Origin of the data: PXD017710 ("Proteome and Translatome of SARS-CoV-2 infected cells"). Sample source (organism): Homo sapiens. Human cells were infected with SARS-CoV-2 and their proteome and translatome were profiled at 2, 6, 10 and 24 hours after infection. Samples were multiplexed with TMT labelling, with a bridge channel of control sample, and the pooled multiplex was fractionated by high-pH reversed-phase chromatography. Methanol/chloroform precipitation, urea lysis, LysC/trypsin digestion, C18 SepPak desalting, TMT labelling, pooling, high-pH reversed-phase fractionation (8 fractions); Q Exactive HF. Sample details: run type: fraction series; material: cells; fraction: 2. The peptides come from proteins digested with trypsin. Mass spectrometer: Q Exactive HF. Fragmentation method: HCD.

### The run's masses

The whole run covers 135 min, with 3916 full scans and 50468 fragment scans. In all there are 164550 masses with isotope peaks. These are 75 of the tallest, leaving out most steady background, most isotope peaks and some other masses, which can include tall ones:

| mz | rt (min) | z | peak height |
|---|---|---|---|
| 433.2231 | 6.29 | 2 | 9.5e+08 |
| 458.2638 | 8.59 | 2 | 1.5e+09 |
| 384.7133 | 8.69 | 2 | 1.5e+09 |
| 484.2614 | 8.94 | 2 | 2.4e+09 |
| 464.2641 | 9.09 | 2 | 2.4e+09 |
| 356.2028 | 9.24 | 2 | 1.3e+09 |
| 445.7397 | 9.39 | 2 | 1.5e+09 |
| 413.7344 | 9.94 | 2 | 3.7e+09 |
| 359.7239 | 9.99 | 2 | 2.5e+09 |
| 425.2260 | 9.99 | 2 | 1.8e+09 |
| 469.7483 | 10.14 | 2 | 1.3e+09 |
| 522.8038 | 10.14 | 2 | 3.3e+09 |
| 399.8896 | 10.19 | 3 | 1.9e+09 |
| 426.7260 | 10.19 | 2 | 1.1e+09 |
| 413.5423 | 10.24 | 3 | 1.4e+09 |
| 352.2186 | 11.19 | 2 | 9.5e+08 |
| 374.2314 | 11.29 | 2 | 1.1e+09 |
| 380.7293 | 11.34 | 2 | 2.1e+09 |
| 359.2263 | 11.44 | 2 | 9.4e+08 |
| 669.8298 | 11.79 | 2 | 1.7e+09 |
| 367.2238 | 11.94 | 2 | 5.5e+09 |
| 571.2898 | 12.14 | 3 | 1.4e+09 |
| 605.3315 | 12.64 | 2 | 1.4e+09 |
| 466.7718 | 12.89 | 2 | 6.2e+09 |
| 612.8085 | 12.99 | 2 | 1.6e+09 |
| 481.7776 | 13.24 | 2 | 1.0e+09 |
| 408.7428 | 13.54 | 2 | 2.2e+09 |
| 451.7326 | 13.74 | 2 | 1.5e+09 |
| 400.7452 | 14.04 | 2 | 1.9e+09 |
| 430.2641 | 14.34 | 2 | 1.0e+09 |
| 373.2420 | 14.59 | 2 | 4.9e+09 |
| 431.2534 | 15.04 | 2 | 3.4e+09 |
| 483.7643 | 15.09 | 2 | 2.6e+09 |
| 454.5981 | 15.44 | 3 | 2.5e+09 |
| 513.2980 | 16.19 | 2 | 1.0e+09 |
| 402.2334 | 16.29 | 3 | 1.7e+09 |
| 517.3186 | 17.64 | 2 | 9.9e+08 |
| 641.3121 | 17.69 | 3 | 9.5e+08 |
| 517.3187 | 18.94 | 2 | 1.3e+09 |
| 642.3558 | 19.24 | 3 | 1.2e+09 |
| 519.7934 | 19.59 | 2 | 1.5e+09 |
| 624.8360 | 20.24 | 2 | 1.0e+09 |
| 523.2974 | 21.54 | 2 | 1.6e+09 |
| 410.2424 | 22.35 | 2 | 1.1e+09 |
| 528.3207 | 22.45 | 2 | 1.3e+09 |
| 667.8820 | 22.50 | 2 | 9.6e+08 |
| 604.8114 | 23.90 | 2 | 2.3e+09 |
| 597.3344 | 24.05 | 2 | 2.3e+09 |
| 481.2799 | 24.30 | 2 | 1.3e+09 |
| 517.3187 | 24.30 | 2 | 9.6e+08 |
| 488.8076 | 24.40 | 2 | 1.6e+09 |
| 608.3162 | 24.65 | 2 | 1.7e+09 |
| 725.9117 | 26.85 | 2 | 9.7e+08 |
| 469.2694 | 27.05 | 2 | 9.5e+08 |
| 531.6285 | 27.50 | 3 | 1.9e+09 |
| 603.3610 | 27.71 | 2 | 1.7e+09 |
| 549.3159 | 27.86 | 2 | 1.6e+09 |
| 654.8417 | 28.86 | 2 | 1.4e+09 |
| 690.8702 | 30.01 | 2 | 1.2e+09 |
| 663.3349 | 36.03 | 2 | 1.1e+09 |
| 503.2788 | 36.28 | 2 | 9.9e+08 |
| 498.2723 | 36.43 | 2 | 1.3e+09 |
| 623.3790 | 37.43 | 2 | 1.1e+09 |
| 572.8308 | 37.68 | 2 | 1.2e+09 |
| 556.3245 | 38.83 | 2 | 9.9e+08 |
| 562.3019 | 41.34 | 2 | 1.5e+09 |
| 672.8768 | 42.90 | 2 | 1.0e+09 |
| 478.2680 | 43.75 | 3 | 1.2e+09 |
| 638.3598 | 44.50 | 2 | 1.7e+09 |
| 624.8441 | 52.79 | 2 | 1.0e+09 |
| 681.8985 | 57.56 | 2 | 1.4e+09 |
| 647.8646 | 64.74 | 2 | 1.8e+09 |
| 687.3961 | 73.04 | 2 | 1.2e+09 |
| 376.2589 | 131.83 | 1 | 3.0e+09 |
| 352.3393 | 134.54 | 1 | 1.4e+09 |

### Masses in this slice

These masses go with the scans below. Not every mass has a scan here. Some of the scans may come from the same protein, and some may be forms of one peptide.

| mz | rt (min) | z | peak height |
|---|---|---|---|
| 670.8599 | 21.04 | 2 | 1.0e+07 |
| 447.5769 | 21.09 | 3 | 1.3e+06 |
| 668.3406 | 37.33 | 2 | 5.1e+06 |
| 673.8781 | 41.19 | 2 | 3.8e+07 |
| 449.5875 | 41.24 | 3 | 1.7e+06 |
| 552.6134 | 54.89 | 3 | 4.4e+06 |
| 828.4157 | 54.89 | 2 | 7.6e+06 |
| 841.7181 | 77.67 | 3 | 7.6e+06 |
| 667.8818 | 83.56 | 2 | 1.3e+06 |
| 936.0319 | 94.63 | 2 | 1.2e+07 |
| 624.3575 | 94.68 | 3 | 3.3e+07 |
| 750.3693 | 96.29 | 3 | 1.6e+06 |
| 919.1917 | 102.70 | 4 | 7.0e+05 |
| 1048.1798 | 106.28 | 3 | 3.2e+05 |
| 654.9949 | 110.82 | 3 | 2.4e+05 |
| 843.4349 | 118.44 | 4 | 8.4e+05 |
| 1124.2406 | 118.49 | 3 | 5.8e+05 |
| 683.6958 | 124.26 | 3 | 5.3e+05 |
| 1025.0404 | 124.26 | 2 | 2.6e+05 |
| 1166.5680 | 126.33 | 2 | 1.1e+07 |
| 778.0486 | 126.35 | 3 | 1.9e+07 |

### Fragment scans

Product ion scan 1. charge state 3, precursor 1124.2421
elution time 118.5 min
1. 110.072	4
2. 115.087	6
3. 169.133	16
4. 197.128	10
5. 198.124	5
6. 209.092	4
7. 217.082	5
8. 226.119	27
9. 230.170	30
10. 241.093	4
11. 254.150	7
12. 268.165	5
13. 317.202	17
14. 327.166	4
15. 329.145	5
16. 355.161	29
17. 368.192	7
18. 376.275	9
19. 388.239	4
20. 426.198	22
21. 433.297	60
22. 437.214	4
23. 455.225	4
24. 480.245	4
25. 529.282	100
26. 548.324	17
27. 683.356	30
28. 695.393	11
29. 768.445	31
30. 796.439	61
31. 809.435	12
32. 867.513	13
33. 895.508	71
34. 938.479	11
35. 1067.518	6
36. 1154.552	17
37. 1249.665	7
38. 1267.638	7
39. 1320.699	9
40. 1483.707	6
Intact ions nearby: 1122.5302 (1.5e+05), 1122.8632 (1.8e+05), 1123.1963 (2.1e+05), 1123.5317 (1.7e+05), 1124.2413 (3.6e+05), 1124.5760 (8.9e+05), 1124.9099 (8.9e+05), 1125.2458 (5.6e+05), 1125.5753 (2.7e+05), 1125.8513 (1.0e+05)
Peak assignments: y1 (376.275), y2 (433.297), y3 (548.324), y4 (695.393), y5 (809.435), y6 (938.479), y7 (1067.518), y8 (1154.552), y9 (1267.638), y11 (1483.707), b1 (317.202), b3 (529.282), b5 (683.356), b6 (796.439), b7 (895.508), b10 (1249.665), b11 (1320.699), a6 (768.445), a7 (867.513), internal VP-CO (169.133), internal VP (197.128), internal PQ-CO (198.124), internal SE (217.082), internal PQ (226.119), internal PVG (254.150), internal PGI (268.165), internal QEA (329.145), internal PQE (355.161), internal PVGN (368.192), internal PQEA (426.198), internal PVGNS (455.225), internal PDPGI (480.245), whole tag (230.170)
What it could be: {"(+229.16)-SPDPGIVPQEAPVGNSLSELSEENFDGK(+229.16)": "high"}
Source protein: Protein transport protein Sec16A (SEC16A, O15027)

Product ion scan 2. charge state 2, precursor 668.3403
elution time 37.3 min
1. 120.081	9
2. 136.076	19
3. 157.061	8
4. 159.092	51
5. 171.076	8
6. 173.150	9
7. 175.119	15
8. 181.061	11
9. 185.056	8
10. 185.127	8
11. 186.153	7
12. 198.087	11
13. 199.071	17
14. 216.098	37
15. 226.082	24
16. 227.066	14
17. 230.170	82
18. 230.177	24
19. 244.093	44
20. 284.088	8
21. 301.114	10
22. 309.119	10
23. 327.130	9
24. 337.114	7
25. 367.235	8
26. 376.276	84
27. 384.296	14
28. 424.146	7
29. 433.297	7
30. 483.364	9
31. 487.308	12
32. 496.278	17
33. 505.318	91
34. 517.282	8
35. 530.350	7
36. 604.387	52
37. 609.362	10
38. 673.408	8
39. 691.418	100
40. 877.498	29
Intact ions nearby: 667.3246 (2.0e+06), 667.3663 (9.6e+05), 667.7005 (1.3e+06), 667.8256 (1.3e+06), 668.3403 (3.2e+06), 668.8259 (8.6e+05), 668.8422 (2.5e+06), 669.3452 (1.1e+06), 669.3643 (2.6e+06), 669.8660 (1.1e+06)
Peak assignments: y1 (376.276), y2 (505.318), y3 (604.387), y4 (691.418), y5 (877.498), b2 (244.093), b3 (301.114), y2-H2O (487.308), y4-H2O (673.408), b2-H2O (226.082), b2-NH3 (227.066), b3-NH3 (284.088), a2 (216.098), W immonium (159.092), whole tag (230.170)
What it could be: {"NEGGTWSVEK(+229.16)": "high"}
Source protein: Methanethiol oxidase (SELENBP1, Q13228)

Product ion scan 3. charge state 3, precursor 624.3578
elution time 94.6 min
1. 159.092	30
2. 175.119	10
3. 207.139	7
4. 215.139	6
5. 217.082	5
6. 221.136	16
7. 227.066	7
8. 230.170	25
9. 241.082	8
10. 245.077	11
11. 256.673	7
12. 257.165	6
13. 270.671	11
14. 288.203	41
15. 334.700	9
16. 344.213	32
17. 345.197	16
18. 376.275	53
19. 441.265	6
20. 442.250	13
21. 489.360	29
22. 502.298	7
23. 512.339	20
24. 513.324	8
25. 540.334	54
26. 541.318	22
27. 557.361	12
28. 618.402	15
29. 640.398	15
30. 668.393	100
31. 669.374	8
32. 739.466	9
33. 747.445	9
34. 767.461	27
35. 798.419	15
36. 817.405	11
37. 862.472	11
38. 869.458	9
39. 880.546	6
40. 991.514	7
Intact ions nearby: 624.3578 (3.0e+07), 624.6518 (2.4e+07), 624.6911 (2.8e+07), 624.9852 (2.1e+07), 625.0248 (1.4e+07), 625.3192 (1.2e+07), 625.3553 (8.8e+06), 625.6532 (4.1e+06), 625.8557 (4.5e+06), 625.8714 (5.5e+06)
Peak assignments: y1 (376.275), y2 (489.360), y3 (618.402), y4 (747.445), y5 (862.472), y6 (991.514), b2 (344.213), b3 (441.265), b4 (540.334), b5 (668.393), b6 (767.461), b7 (880.546), a4 (512.339), a5 (640.398), a6 (739.466), internal ED-CO (217.082), internal ED-H2O (227.066), internal ED (245.077), whole tag (230.170)
What it could be: {"(+229.16)-GGPVQVLEDEELK(+229.16)": "high"}
Source protein: Methanethiol oxidase (SELENBP1, Q13228)

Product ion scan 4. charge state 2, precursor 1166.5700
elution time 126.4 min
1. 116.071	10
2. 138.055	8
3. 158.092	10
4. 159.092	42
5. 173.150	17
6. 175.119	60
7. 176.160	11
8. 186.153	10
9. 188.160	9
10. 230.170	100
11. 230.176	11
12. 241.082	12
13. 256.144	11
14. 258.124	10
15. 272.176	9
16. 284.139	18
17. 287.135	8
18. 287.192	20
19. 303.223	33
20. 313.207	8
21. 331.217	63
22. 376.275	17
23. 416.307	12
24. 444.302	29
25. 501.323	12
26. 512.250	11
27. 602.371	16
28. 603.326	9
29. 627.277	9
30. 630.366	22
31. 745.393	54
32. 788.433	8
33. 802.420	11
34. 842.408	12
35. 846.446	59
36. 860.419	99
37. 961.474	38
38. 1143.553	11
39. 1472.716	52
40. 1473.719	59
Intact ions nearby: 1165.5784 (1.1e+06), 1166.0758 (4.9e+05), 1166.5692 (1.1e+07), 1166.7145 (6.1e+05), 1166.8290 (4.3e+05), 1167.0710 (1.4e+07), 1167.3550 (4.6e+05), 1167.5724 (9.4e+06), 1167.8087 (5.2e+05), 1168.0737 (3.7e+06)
Peak assignments: y1 (175.119), y4 (603.326), y7 (846.446), y8 (961.474), y12 (1472.716), b1 (331.217), b2 (444.302), b3 (501.323), b4 (630.366), b5 (745.393), b6 (860.419), b8 (1143.553), y1-NH3 (158.092), y2-NH3 (287.135), b6-H2O (842.408), a1 (303.223), a2 (416.307), a4 (602.371), internal PW-CO (256.144), internal AW (258.124), internal PW (284.139), internal DPWL (512.250), internal PWLDD (627.277), W immonium (159.092), whole tag (230.170), y12 iso1 (1473.719)
What it could be: {"(+229.16)-TLGEDDPWLDDTAAWIER": "fairly high"}
Source protein: U4/U6.U5 tri-snRNP-associated protein 1 (SART1, O43290)

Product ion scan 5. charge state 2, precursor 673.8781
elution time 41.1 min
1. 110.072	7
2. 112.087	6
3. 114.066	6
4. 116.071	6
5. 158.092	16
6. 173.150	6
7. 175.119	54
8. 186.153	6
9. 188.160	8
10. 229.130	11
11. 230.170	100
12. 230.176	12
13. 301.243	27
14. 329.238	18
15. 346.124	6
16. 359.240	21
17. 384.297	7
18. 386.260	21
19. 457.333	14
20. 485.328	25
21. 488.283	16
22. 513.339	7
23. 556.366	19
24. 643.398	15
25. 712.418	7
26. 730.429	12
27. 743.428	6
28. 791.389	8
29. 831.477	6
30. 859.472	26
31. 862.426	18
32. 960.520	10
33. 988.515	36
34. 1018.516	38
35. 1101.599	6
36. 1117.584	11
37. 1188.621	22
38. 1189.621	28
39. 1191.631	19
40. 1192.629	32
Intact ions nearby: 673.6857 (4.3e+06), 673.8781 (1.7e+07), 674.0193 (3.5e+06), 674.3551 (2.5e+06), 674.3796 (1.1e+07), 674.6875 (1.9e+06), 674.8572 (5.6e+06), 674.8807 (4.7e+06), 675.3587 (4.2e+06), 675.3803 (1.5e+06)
Peak assignments: y1 (175.119), y3 (359.240), y4 (488.283), y7 (791.389), y8 (862.426), y10 (1018.516), b1 (329.238), b2 (386.260), b3 (485.328), b4 (556.366), b5 (643.398), b6 (730.429), b7 (859.472), b8 (988.515), b9 (1101.599), y1-NH3 (158.092), y2-NH3 (229.130), b6-H2O (712.418), a1 (301.243), a3 (457.333), a7 (831.477), a8 (960.520), internal SEE (346.124), R-NH3 immonium (112.087), whole tag (230.170)
What it could be: {"(+229.16)-VGVASSEELAR": "high"}
Source protein: Synaptosomal-associated protein 29 (SNAP29, O95721)

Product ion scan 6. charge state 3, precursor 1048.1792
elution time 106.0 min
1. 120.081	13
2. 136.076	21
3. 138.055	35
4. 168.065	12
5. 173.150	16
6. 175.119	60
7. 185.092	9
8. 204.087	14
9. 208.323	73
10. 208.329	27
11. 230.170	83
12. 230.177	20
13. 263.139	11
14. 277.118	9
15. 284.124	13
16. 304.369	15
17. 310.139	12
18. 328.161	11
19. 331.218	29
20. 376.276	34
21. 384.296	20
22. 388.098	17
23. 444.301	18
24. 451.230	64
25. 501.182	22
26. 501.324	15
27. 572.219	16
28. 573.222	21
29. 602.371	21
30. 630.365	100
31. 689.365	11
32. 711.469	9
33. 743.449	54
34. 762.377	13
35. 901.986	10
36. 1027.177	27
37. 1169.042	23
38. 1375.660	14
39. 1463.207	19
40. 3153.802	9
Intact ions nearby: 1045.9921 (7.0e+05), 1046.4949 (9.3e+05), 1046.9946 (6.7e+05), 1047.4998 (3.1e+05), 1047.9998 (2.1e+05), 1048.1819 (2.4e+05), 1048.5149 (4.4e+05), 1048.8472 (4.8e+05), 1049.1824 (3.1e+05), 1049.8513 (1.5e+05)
Peak assignments: y1 (175.119), y3 (451.230), b1 (331.218), b2 (444.301), b3 (501.324), b4 (630.365), b5 (743.449), y6-CH4SO (762.377), a4 (602.371), F immonium (120.081), Y immonium (136.076), whole tag (230.170)
What it could be: {"(+229.16)-TLGEIPTYGLAGNREEQEELM(+15.99)DFER": "fairly high"}
Source protein: U4/U6.U5 tri-snRNP-associated protein 1 (SART1, O43290)

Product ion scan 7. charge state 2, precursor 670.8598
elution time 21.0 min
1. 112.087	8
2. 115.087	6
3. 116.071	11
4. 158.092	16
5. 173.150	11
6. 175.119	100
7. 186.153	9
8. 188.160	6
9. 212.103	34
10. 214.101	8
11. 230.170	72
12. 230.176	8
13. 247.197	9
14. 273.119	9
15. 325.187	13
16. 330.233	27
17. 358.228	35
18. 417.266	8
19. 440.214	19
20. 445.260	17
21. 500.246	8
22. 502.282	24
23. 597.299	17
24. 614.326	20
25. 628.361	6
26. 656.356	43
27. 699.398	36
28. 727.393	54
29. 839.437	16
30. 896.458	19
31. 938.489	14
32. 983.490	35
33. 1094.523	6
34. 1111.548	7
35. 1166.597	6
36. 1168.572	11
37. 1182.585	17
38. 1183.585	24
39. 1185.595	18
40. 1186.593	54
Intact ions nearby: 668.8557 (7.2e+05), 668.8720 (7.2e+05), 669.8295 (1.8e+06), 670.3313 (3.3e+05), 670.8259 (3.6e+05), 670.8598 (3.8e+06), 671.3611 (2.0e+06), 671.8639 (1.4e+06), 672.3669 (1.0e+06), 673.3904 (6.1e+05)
Peak assignments: y1 (175.119), y5 (614.326), y8 (839.437), y9 (896.458), y10 (983.490), b1 (358.228), b2 (445.260), b3 (502.282), b5 (656.356), b6 (727.393), b8 (938.489), b10 (1166.597), y1-NH3 (158.092), y2-NH3 (273.119), y4-NH3 (500.246), y5-NH3 (597.299), a1 (330.233), a2 (417.266), a5 (628.361), a6 (699.398), internal PN (212.103), internal PNL (325.187), internal PNLD (440.214), R-NH3 immonium (112.087), whole tag (230.170)
What it could be: {"(+229.16)-QSGPGAPNLDR": "high"}
Source protein: Protein transport protein Sec16A (SEC16A, O15027)

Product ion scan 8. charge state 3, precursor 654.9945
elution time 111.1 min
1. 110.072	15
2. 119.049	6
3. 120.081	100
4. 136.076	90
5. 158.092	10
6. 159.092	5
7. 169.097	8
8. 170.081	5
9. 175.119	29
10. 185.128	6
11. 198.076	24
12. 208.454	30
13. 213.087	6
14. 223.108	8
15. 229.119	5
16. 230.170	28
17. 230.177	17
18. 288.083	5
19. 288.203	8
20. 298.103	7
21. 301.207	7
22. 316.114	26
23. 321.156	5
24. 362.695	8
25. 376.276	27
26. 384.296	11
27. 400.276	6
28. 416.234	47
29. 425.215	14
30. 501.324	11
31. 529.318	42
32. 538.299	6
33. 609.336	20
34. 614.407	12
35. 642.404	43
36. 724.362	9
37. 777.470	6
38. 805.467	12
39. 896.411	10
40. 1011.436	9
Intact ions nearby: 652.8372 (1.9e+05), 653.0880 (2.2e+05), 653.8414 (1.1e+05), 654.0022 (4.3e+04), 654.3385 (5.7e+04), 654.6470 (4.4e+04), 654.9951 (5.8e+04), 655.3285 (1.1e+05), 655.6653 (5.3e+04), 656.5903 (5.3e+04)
Peak assignments: y1 (175.119), y3 (425.215), y4 (538.299), y5 (609.336), y6 (724.362), y8 (896.411), y9 (1011.436), b1 (301.207), b2 (416.234), b3 (529.318), b4 (642.404), b5 (805.467), y1-NH3 (158.092), y2-NH3 (321.156), a3 (501.324), a4 (614.407), a5 (777.470), internal AI (185.128), internal DI (229.119), internal DGD (288.083), F immonium (120.081), Y immonium (136.076), whole tag (230.170)
What it could be: {"(+229.16)-ADILYFDGDDAISYR": "high"}
Source protein: Contactin-associated protein 1 (CNTNAP1, P78357)

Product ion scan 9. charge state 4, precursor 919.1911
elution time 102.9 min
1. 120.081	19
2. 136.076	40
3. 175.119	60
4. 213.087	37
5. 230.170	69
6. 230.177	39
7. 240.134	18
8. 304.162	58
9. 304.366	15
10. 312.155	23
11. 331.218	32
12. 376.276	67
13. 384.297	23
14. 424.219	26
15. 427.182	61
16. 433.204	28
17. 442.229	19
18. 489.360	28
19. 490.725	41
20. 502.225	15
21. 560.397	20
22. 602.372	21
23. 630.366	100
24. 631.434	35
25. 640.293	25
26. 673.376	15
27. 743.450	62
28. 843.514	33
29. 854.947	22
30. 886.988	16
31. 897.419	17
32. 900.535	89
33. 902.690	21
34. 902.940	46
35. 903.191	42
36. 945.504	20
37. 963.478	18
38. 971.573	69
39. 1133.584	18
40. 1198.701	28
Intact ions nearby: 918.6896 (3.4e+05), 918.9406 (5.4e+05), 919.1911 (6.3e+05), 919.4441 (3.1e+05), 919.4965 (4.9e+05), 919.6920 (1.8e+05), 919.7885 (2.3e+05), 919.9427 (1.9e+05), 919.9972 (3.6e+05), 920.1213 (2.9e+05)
Peak assignments: y1 (175.119), y2 (304.162), y3 (433.204), y7++ (490.725), b1 (331.218), b4 (630.366), b5 (743.450), a4 (602.372), precursor-CH4SO++++ (902.690), F immonium (120.081), Y immonium (136.076), whole tag (230.170), precursor-CH4SO++++ iso1 (902.940), precursor-CH4SO++++ iso2 (903.191)
What it could be: {"(+229.16)-TLGEIPTYGLAGNREEQEELM(+15.99)DFERDEER with an M+2 precursor": "fairly high"}
Source protein: U4/U6.U5 tri-snRNP-associated protein 1 (SART1, O43290)

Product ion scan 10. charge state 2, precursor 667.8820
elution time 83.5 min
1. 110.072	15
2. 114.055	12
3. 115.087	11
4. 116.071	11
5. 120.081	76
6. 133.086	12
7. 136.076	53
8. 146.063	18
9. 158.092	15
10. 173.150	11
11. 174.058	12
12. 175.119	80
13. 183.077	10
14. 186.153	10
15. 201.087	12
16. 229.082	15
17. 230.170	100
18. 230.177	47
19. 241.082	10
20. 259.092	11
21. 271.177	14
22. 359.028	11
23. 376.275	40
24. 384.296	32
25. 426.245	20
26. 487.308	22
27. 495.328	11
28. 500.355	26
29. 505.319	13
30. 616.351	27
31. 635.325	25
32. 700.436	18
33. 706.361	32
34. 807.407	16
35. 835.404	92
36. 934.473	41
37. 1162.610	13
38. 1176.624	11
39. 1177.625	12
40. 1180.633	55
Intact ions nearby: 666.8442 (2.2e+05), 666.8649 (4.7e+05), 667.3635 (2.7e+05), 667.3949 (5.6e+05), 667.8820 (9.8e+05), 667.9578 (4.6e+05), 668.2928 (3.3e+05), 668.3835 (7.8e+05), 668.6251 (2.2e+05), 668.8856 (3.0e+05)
Peak assignments: y1 (175.119), y4 (500.355), y6 (700.436), b3 (635.325), b4 (706.361), b5 (835.404), b6 (934.473), y1-NH3 (158.092), y2-NH3 (271.177), a5 (807.407), F immonium (120.081), whole tag (230.170)
What it could be: {"(+229.16)-FEEAEVIIR": "high"}
Source protein: Organic cation/carnitine transporter 2 (SLC22A5, O76082)

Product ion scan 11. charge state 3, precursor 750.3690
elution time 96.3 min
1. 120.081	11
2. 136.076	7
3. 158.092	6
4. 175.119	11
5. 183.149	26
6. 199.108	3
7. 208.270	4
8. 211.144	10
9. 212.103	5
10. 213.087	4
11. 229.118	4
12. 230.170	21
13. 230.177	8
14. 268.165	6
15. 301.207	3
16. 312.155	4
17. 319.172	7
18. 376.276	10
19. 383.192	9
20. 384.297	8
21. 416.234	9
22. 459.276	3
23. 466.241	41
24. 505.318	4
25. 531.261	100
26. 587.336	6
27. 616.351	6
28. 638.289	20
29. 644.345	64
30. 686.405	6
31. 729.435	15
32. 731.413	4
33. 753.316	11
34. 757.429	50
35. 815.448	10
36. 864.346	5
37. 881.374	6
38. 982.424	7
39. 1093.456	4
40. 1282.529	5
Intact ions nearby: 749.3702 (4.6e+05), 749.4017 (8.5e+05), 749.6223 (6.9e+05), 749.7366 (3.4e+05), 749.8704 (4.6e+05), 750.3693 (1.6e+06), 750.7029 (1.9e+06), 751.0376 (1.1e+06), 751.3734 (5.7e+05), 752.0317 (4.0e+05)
Peak assignments: y1 (175.119), y3 (319.172), y4 (466.241), y6 (638.289), y7 (753.316), y8 (881.374), y9 (982.424), y12 (1282.529), b1 (301.207), b2 (416.234), b3 (531.261), b4 (644.345), b5 (757.429), y1-NH3 (158.092), y8-NH3 (864.346), y10-NH3 (1093.456), a4 (616.351), a5 (729.435), internal LP-CO (183.149), internal LP (211.144), internal DL (229.118), internal PLG (268.165), internal PLGD (383.192), F immonium (120.081), whole tag (230.170)
What it could be: {"(+229.16)-ADDLLPLGDQTQDGDFGSR": "high"}
Source protein: U4/U6.U5 tri-snRNP-associated protein 1 (SART1, O43290)

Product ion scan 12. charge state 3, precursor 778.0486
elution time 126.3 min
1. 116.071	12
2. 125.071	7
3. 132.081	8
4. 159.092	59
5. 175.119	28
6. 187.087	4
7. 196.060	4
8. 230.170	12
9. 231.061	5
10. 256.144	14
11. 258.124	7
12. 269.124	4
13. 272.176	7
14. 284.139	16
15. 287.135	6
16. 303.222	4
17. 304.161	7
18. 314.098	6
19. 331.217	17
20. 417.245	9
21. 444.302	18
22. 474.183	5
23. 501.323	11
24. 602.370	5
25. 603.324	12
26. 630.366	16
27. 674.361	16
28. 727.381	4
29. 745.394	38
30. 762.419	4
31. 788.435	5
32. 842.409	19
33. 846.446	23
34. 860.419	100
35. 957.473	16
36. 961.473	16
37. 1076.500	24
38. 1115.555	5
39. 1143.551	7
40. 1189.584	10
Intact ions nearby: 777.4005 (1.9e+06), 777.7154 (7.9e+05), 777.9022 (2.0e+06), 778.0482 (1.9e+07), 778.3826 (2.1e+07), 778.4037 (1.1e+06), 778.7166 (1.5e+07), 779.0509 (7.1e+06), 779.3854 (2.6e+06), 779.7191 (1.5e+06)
Same neutral mass as scan 4, at another charge and at about the same time. Shared peaks include that scan's b4, b5, b6, b8, y1, y4, y7 and y8.
Peak assignments: y1 (175.119), y2 (304.161), y3 (417.245), y4 (603.324), y5 (674.361), y7 (846.446), y8 (961.473), y9 (1076.500), y10 (1189.584), b1 (331.217), b2 (444.302), b3 (501.323), b4 (630.366), b5 (745.394), b6 (860.419), b7 (957.473), b8 (1143.551), y2-NH3 (287.135), b5-H2O (727.381), b6-H2O (842.409), a1 (303.222), a4 (602.370), a8 (1115.555), internal DD (231.061), internal PW-CO (256.144), internal AW (258.124), internal PW (284.139), W immonium (159.092), whole tag (230.170)
What it could be: {"(+229.16)-TLGEDDPWLDDTAAWIER": "high"}
Source protein: U4/U6.U5 tri-snRNP-associated protein 1 (SART1, O43290)

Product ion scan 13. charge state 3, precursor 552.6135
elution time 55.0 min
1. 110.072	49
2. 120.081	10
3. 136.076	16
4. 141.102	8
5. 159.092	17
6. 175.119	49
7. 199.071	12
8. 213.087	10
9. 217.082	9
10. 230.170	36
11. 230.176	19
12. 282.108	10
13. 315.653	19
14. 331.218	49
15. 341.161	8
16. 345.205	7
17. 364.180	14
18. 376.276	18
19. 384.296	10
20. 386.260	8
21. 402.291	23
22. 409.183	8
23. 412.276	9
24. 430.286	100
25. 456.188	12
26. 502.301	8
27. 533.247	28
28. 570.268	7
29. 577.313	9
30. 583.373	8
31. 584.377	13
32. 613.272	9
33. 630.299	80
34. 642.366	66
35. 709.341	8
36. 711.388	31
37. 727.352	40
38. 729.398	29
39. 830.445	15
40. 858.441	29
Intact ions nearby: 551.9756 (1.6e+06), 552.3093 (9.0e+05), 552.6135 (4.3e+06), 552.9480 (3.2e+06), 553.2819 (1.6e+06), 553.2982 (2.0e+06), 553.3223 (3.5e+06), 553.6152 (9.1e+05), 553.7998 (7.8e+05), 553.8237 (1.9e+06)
Peak assignments: y1 (175.119), y4 (533.247), y5 (630.299), y5++ (315.653), y6 (727.352), y6++ (364.180), b1 (331.218), b2 (430.286), b4 (642.366), b5 (729.398), b6 (858.441), y5-NH3 (613.272), y6-H2O (709.341), b2-H2O (412.276), b5-H2O (711.388), a2 (402.291), a6 (830.445), internal SE-H2O (199.071), internal PD (213.087), internal SE (217.082), internal PGW (341.161), internal PGWD (456.188), W immonium (159.092), whole tag (230.170)
What it could be: {"(+229.16)-TVPDSEAPPGWDR": "high"}
Source protein: Protein transport protein Sec16A (SEC16A, O15027)

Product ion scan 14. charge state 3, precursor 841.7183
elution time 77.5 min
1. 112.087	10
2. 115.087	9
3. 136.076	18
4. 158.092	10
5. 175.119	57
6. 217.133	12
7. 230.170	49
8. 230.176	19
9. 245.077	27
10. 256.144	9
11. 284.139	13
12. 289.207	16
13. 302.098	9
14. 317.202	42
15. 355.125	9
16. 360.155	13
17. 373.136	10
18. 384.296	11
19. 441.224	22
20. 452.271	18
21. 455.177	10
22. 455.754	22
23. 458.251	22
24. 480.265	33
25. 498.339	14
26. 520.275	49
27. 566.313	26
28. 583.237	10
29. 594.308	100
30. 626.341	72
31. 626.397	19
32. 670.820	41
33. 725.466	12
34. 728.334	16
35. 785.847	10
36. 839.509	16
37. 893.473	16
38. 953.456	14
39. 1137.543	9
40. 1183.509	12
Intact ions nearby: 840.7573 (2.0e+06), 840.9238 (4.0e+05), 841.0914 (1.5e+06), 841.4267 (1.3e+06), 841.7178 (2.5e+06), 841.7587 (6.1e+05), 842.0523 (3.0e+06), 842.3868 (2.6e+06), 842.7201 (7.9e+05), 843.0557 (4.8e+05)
Peak assignments: y1 (175.119), y3 (458.251), y5 (626.341), y8++ (455.754), y9++ (520.275), y12++ (670.820), y13++ (728.334), y14++ (785.847), b1 (317.202), b2 (480.265), b3 (594.308), b6 (953.456), b8 (1183.509), y1-NH3 (158.092), y3-NH3 (441.224), y8-NH3 (893.473), y10-NH3 (1137.543), a1 (289.207), a2 (452.271), a3 (566.313), internal ED (245.077), internal PW-CO (256.144), internal PW (284.139), internal DGE (302.098), internal PFD (360.155), internal DEGA (373.136), R-NH3 immonium (112.087), Y immonium (136.076), whole tag (230.170)
What it could be: {"(+229.16)-SYNPFDDDGEDEGARPAPWR": "high"}
Source protein: Synaptosomal-associated protein 29 (SNAP29, O95721)

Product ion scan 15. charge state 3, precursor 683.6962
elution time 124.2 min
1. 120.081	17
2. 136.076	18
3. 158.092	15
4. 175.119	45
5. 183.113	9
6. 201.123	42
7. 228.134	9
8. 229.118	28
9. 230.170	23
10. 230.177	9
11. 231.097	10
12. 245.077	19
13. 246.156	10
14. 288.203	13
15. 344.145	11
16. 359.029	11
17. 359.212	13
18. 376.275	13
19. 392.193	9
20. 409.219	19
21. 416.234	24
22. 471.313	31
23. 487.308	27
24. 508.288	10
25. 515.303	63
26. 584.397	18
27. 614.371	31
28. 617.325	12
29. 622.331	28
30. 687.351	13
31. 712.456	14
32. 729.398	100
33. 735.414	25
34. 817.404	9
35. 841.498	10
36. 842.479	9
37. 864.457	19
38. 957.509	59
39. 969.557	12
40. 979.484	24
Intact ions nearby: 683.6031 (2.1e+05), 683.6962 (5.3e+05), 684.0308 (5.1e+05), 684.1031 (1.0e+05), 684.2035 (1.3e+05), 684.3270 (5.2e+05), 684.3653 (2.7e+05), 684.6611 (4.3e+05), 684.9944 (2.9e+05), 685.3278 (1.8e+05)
Peak assignments: y1 (175.119), y2 (246.156), y3 (409.219), y4 (508.288), y5 (622.331), y6 (735.414), y7 (864.457), y8 (979.484), b1 (359.212), b2 (416.234), b3 (515.303), b4 (614.371), b5 (729.398), b6 (842.479), b7 (957.509), y1-NH3 (158.092), y3-NH3 (392.193), a3 (487.308), internal DL-CO (201.123), internal LN (228.134), internal DL (229.118), internal DE (245.077), internal DLD (344.145), Y immonium (136.076), whole tag (230.170)
What it could be: {"(+229.16)-EGVVDLDLDELNVYAR": "high"}
Source protein: Nucleotidyltransferase MB21D2 (MB21D2, Q8IYB1)

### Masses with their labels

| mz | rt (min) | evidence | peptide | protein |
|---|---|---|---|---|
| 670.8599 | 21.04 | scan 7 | (+229.16)-QSGPGAPNLDR | SEC16A |
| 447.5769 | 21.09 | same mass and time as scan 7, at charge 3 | (+229.16)-QSGPGAPNLDR | SEC16A |
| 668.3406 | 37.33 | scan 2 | NEGGTWSVEK(+229.16) | SELENBP1 |
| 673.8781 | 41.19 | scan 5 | (+229.16)-VGVASSEELAR | SNAP29 |
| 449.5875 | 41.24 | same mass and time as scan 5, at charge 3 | (+229.16)-VGVASSEELAR | SNAP29 |
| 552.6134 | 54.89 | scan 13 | (+229.16)-TVPDSEAPPGWDR | SEC16A |
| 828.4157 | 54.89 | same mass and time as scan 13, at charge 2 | (+229.16)-TVPDSEAPPGWDR | SEC16A |
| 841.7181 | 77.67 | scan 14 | (+229.16)-SYNPFDDDGEDEGARPAPWR | SNAP29 |
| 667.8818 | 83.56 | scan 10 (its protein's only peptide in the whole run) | (+229.16)-FEEAEVIIR | SLC22A5 (rests on one peptide) |
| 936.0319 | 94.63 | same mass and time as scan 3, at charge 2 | (+229.16)-GGPVQVLEDEELK(+229.16) | SELENBP1 |
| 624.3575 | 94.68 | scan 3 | (+229.16)-GGPVQVLEDEELK(+229.16) | SELENBP1 |
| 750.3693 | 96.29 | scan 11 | (+229.16)-ADDLLPLGDQTQDGDFGSR | SART1 |
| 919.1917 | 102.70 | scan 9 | (+229.16)-TLGEIPTYGLAGNREEQEELM(+15.99)DFERDEER with an M+2 precursor | SART1 |
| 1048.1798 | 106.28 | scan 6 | (+229.16)-TLGEIPTYGLAGNREEQEELM(+15.99)DFER | SART1 |
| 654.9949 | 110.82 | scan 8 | (+229.16)-ADILYFDGDDAISYR | CNTNAP1 |
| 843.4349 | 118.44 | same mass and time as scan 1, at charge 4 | (+229.16)-SPDPGIVPQEAPVGNSLSELSEENFDGK(+229.16) | SEC16A |
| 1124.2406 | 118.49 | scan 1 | (+229.16)-SPDPGIVPQEAPVGNSLSELSEENFDGK(+229.16) | SEC16A |
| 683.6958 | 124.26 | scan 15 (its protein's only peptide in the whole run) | (+229.16)-EGVVDLDLDELNVYAR | MB21D2 (rests on one peptide) |
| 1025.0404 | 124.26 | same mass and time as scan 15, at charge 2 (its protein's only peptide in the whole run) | (+229.16)-EGVVDLDLDELNVYAR | MB21D2 (rests on one peptide) |
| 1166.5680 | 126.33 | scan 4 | (+229.16)-TLGEDDPWLDDTAAWIER | SART1 |
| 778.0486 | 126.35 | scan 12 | (+229.16)-TLGEDDPWLDDTAAWIER | SART1 |

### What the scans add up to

- Scans 1, 7 and 13: 3 peptides of Protein transport protein Sec16A (SEC16A, O15027). These scans cover residues 1029-1039, 2022-2049 and 2058-2070 of its 2357 residues.
- Scans 2 and 3: 2 peptides of Methanethiol oxidase (SELENBP1, Q13228). These scans cover residues 280-289 and 358-370 of its 472 residues.
- Scans 4, 6, 9, 11 and 12: 4 peptides of U4/U6.U5 tri-snRNP-associated protein 1 (SART1, O43290). These scans cover residues 189-206, 420-438 and 562-590 of its 800 residues.
- Scans 5 and 14: 2 peptides of Synaptosomal-associated protein 29 (SNAP29, O95721). These scans cover residues 7-26 and 73-83 of its 258 residues.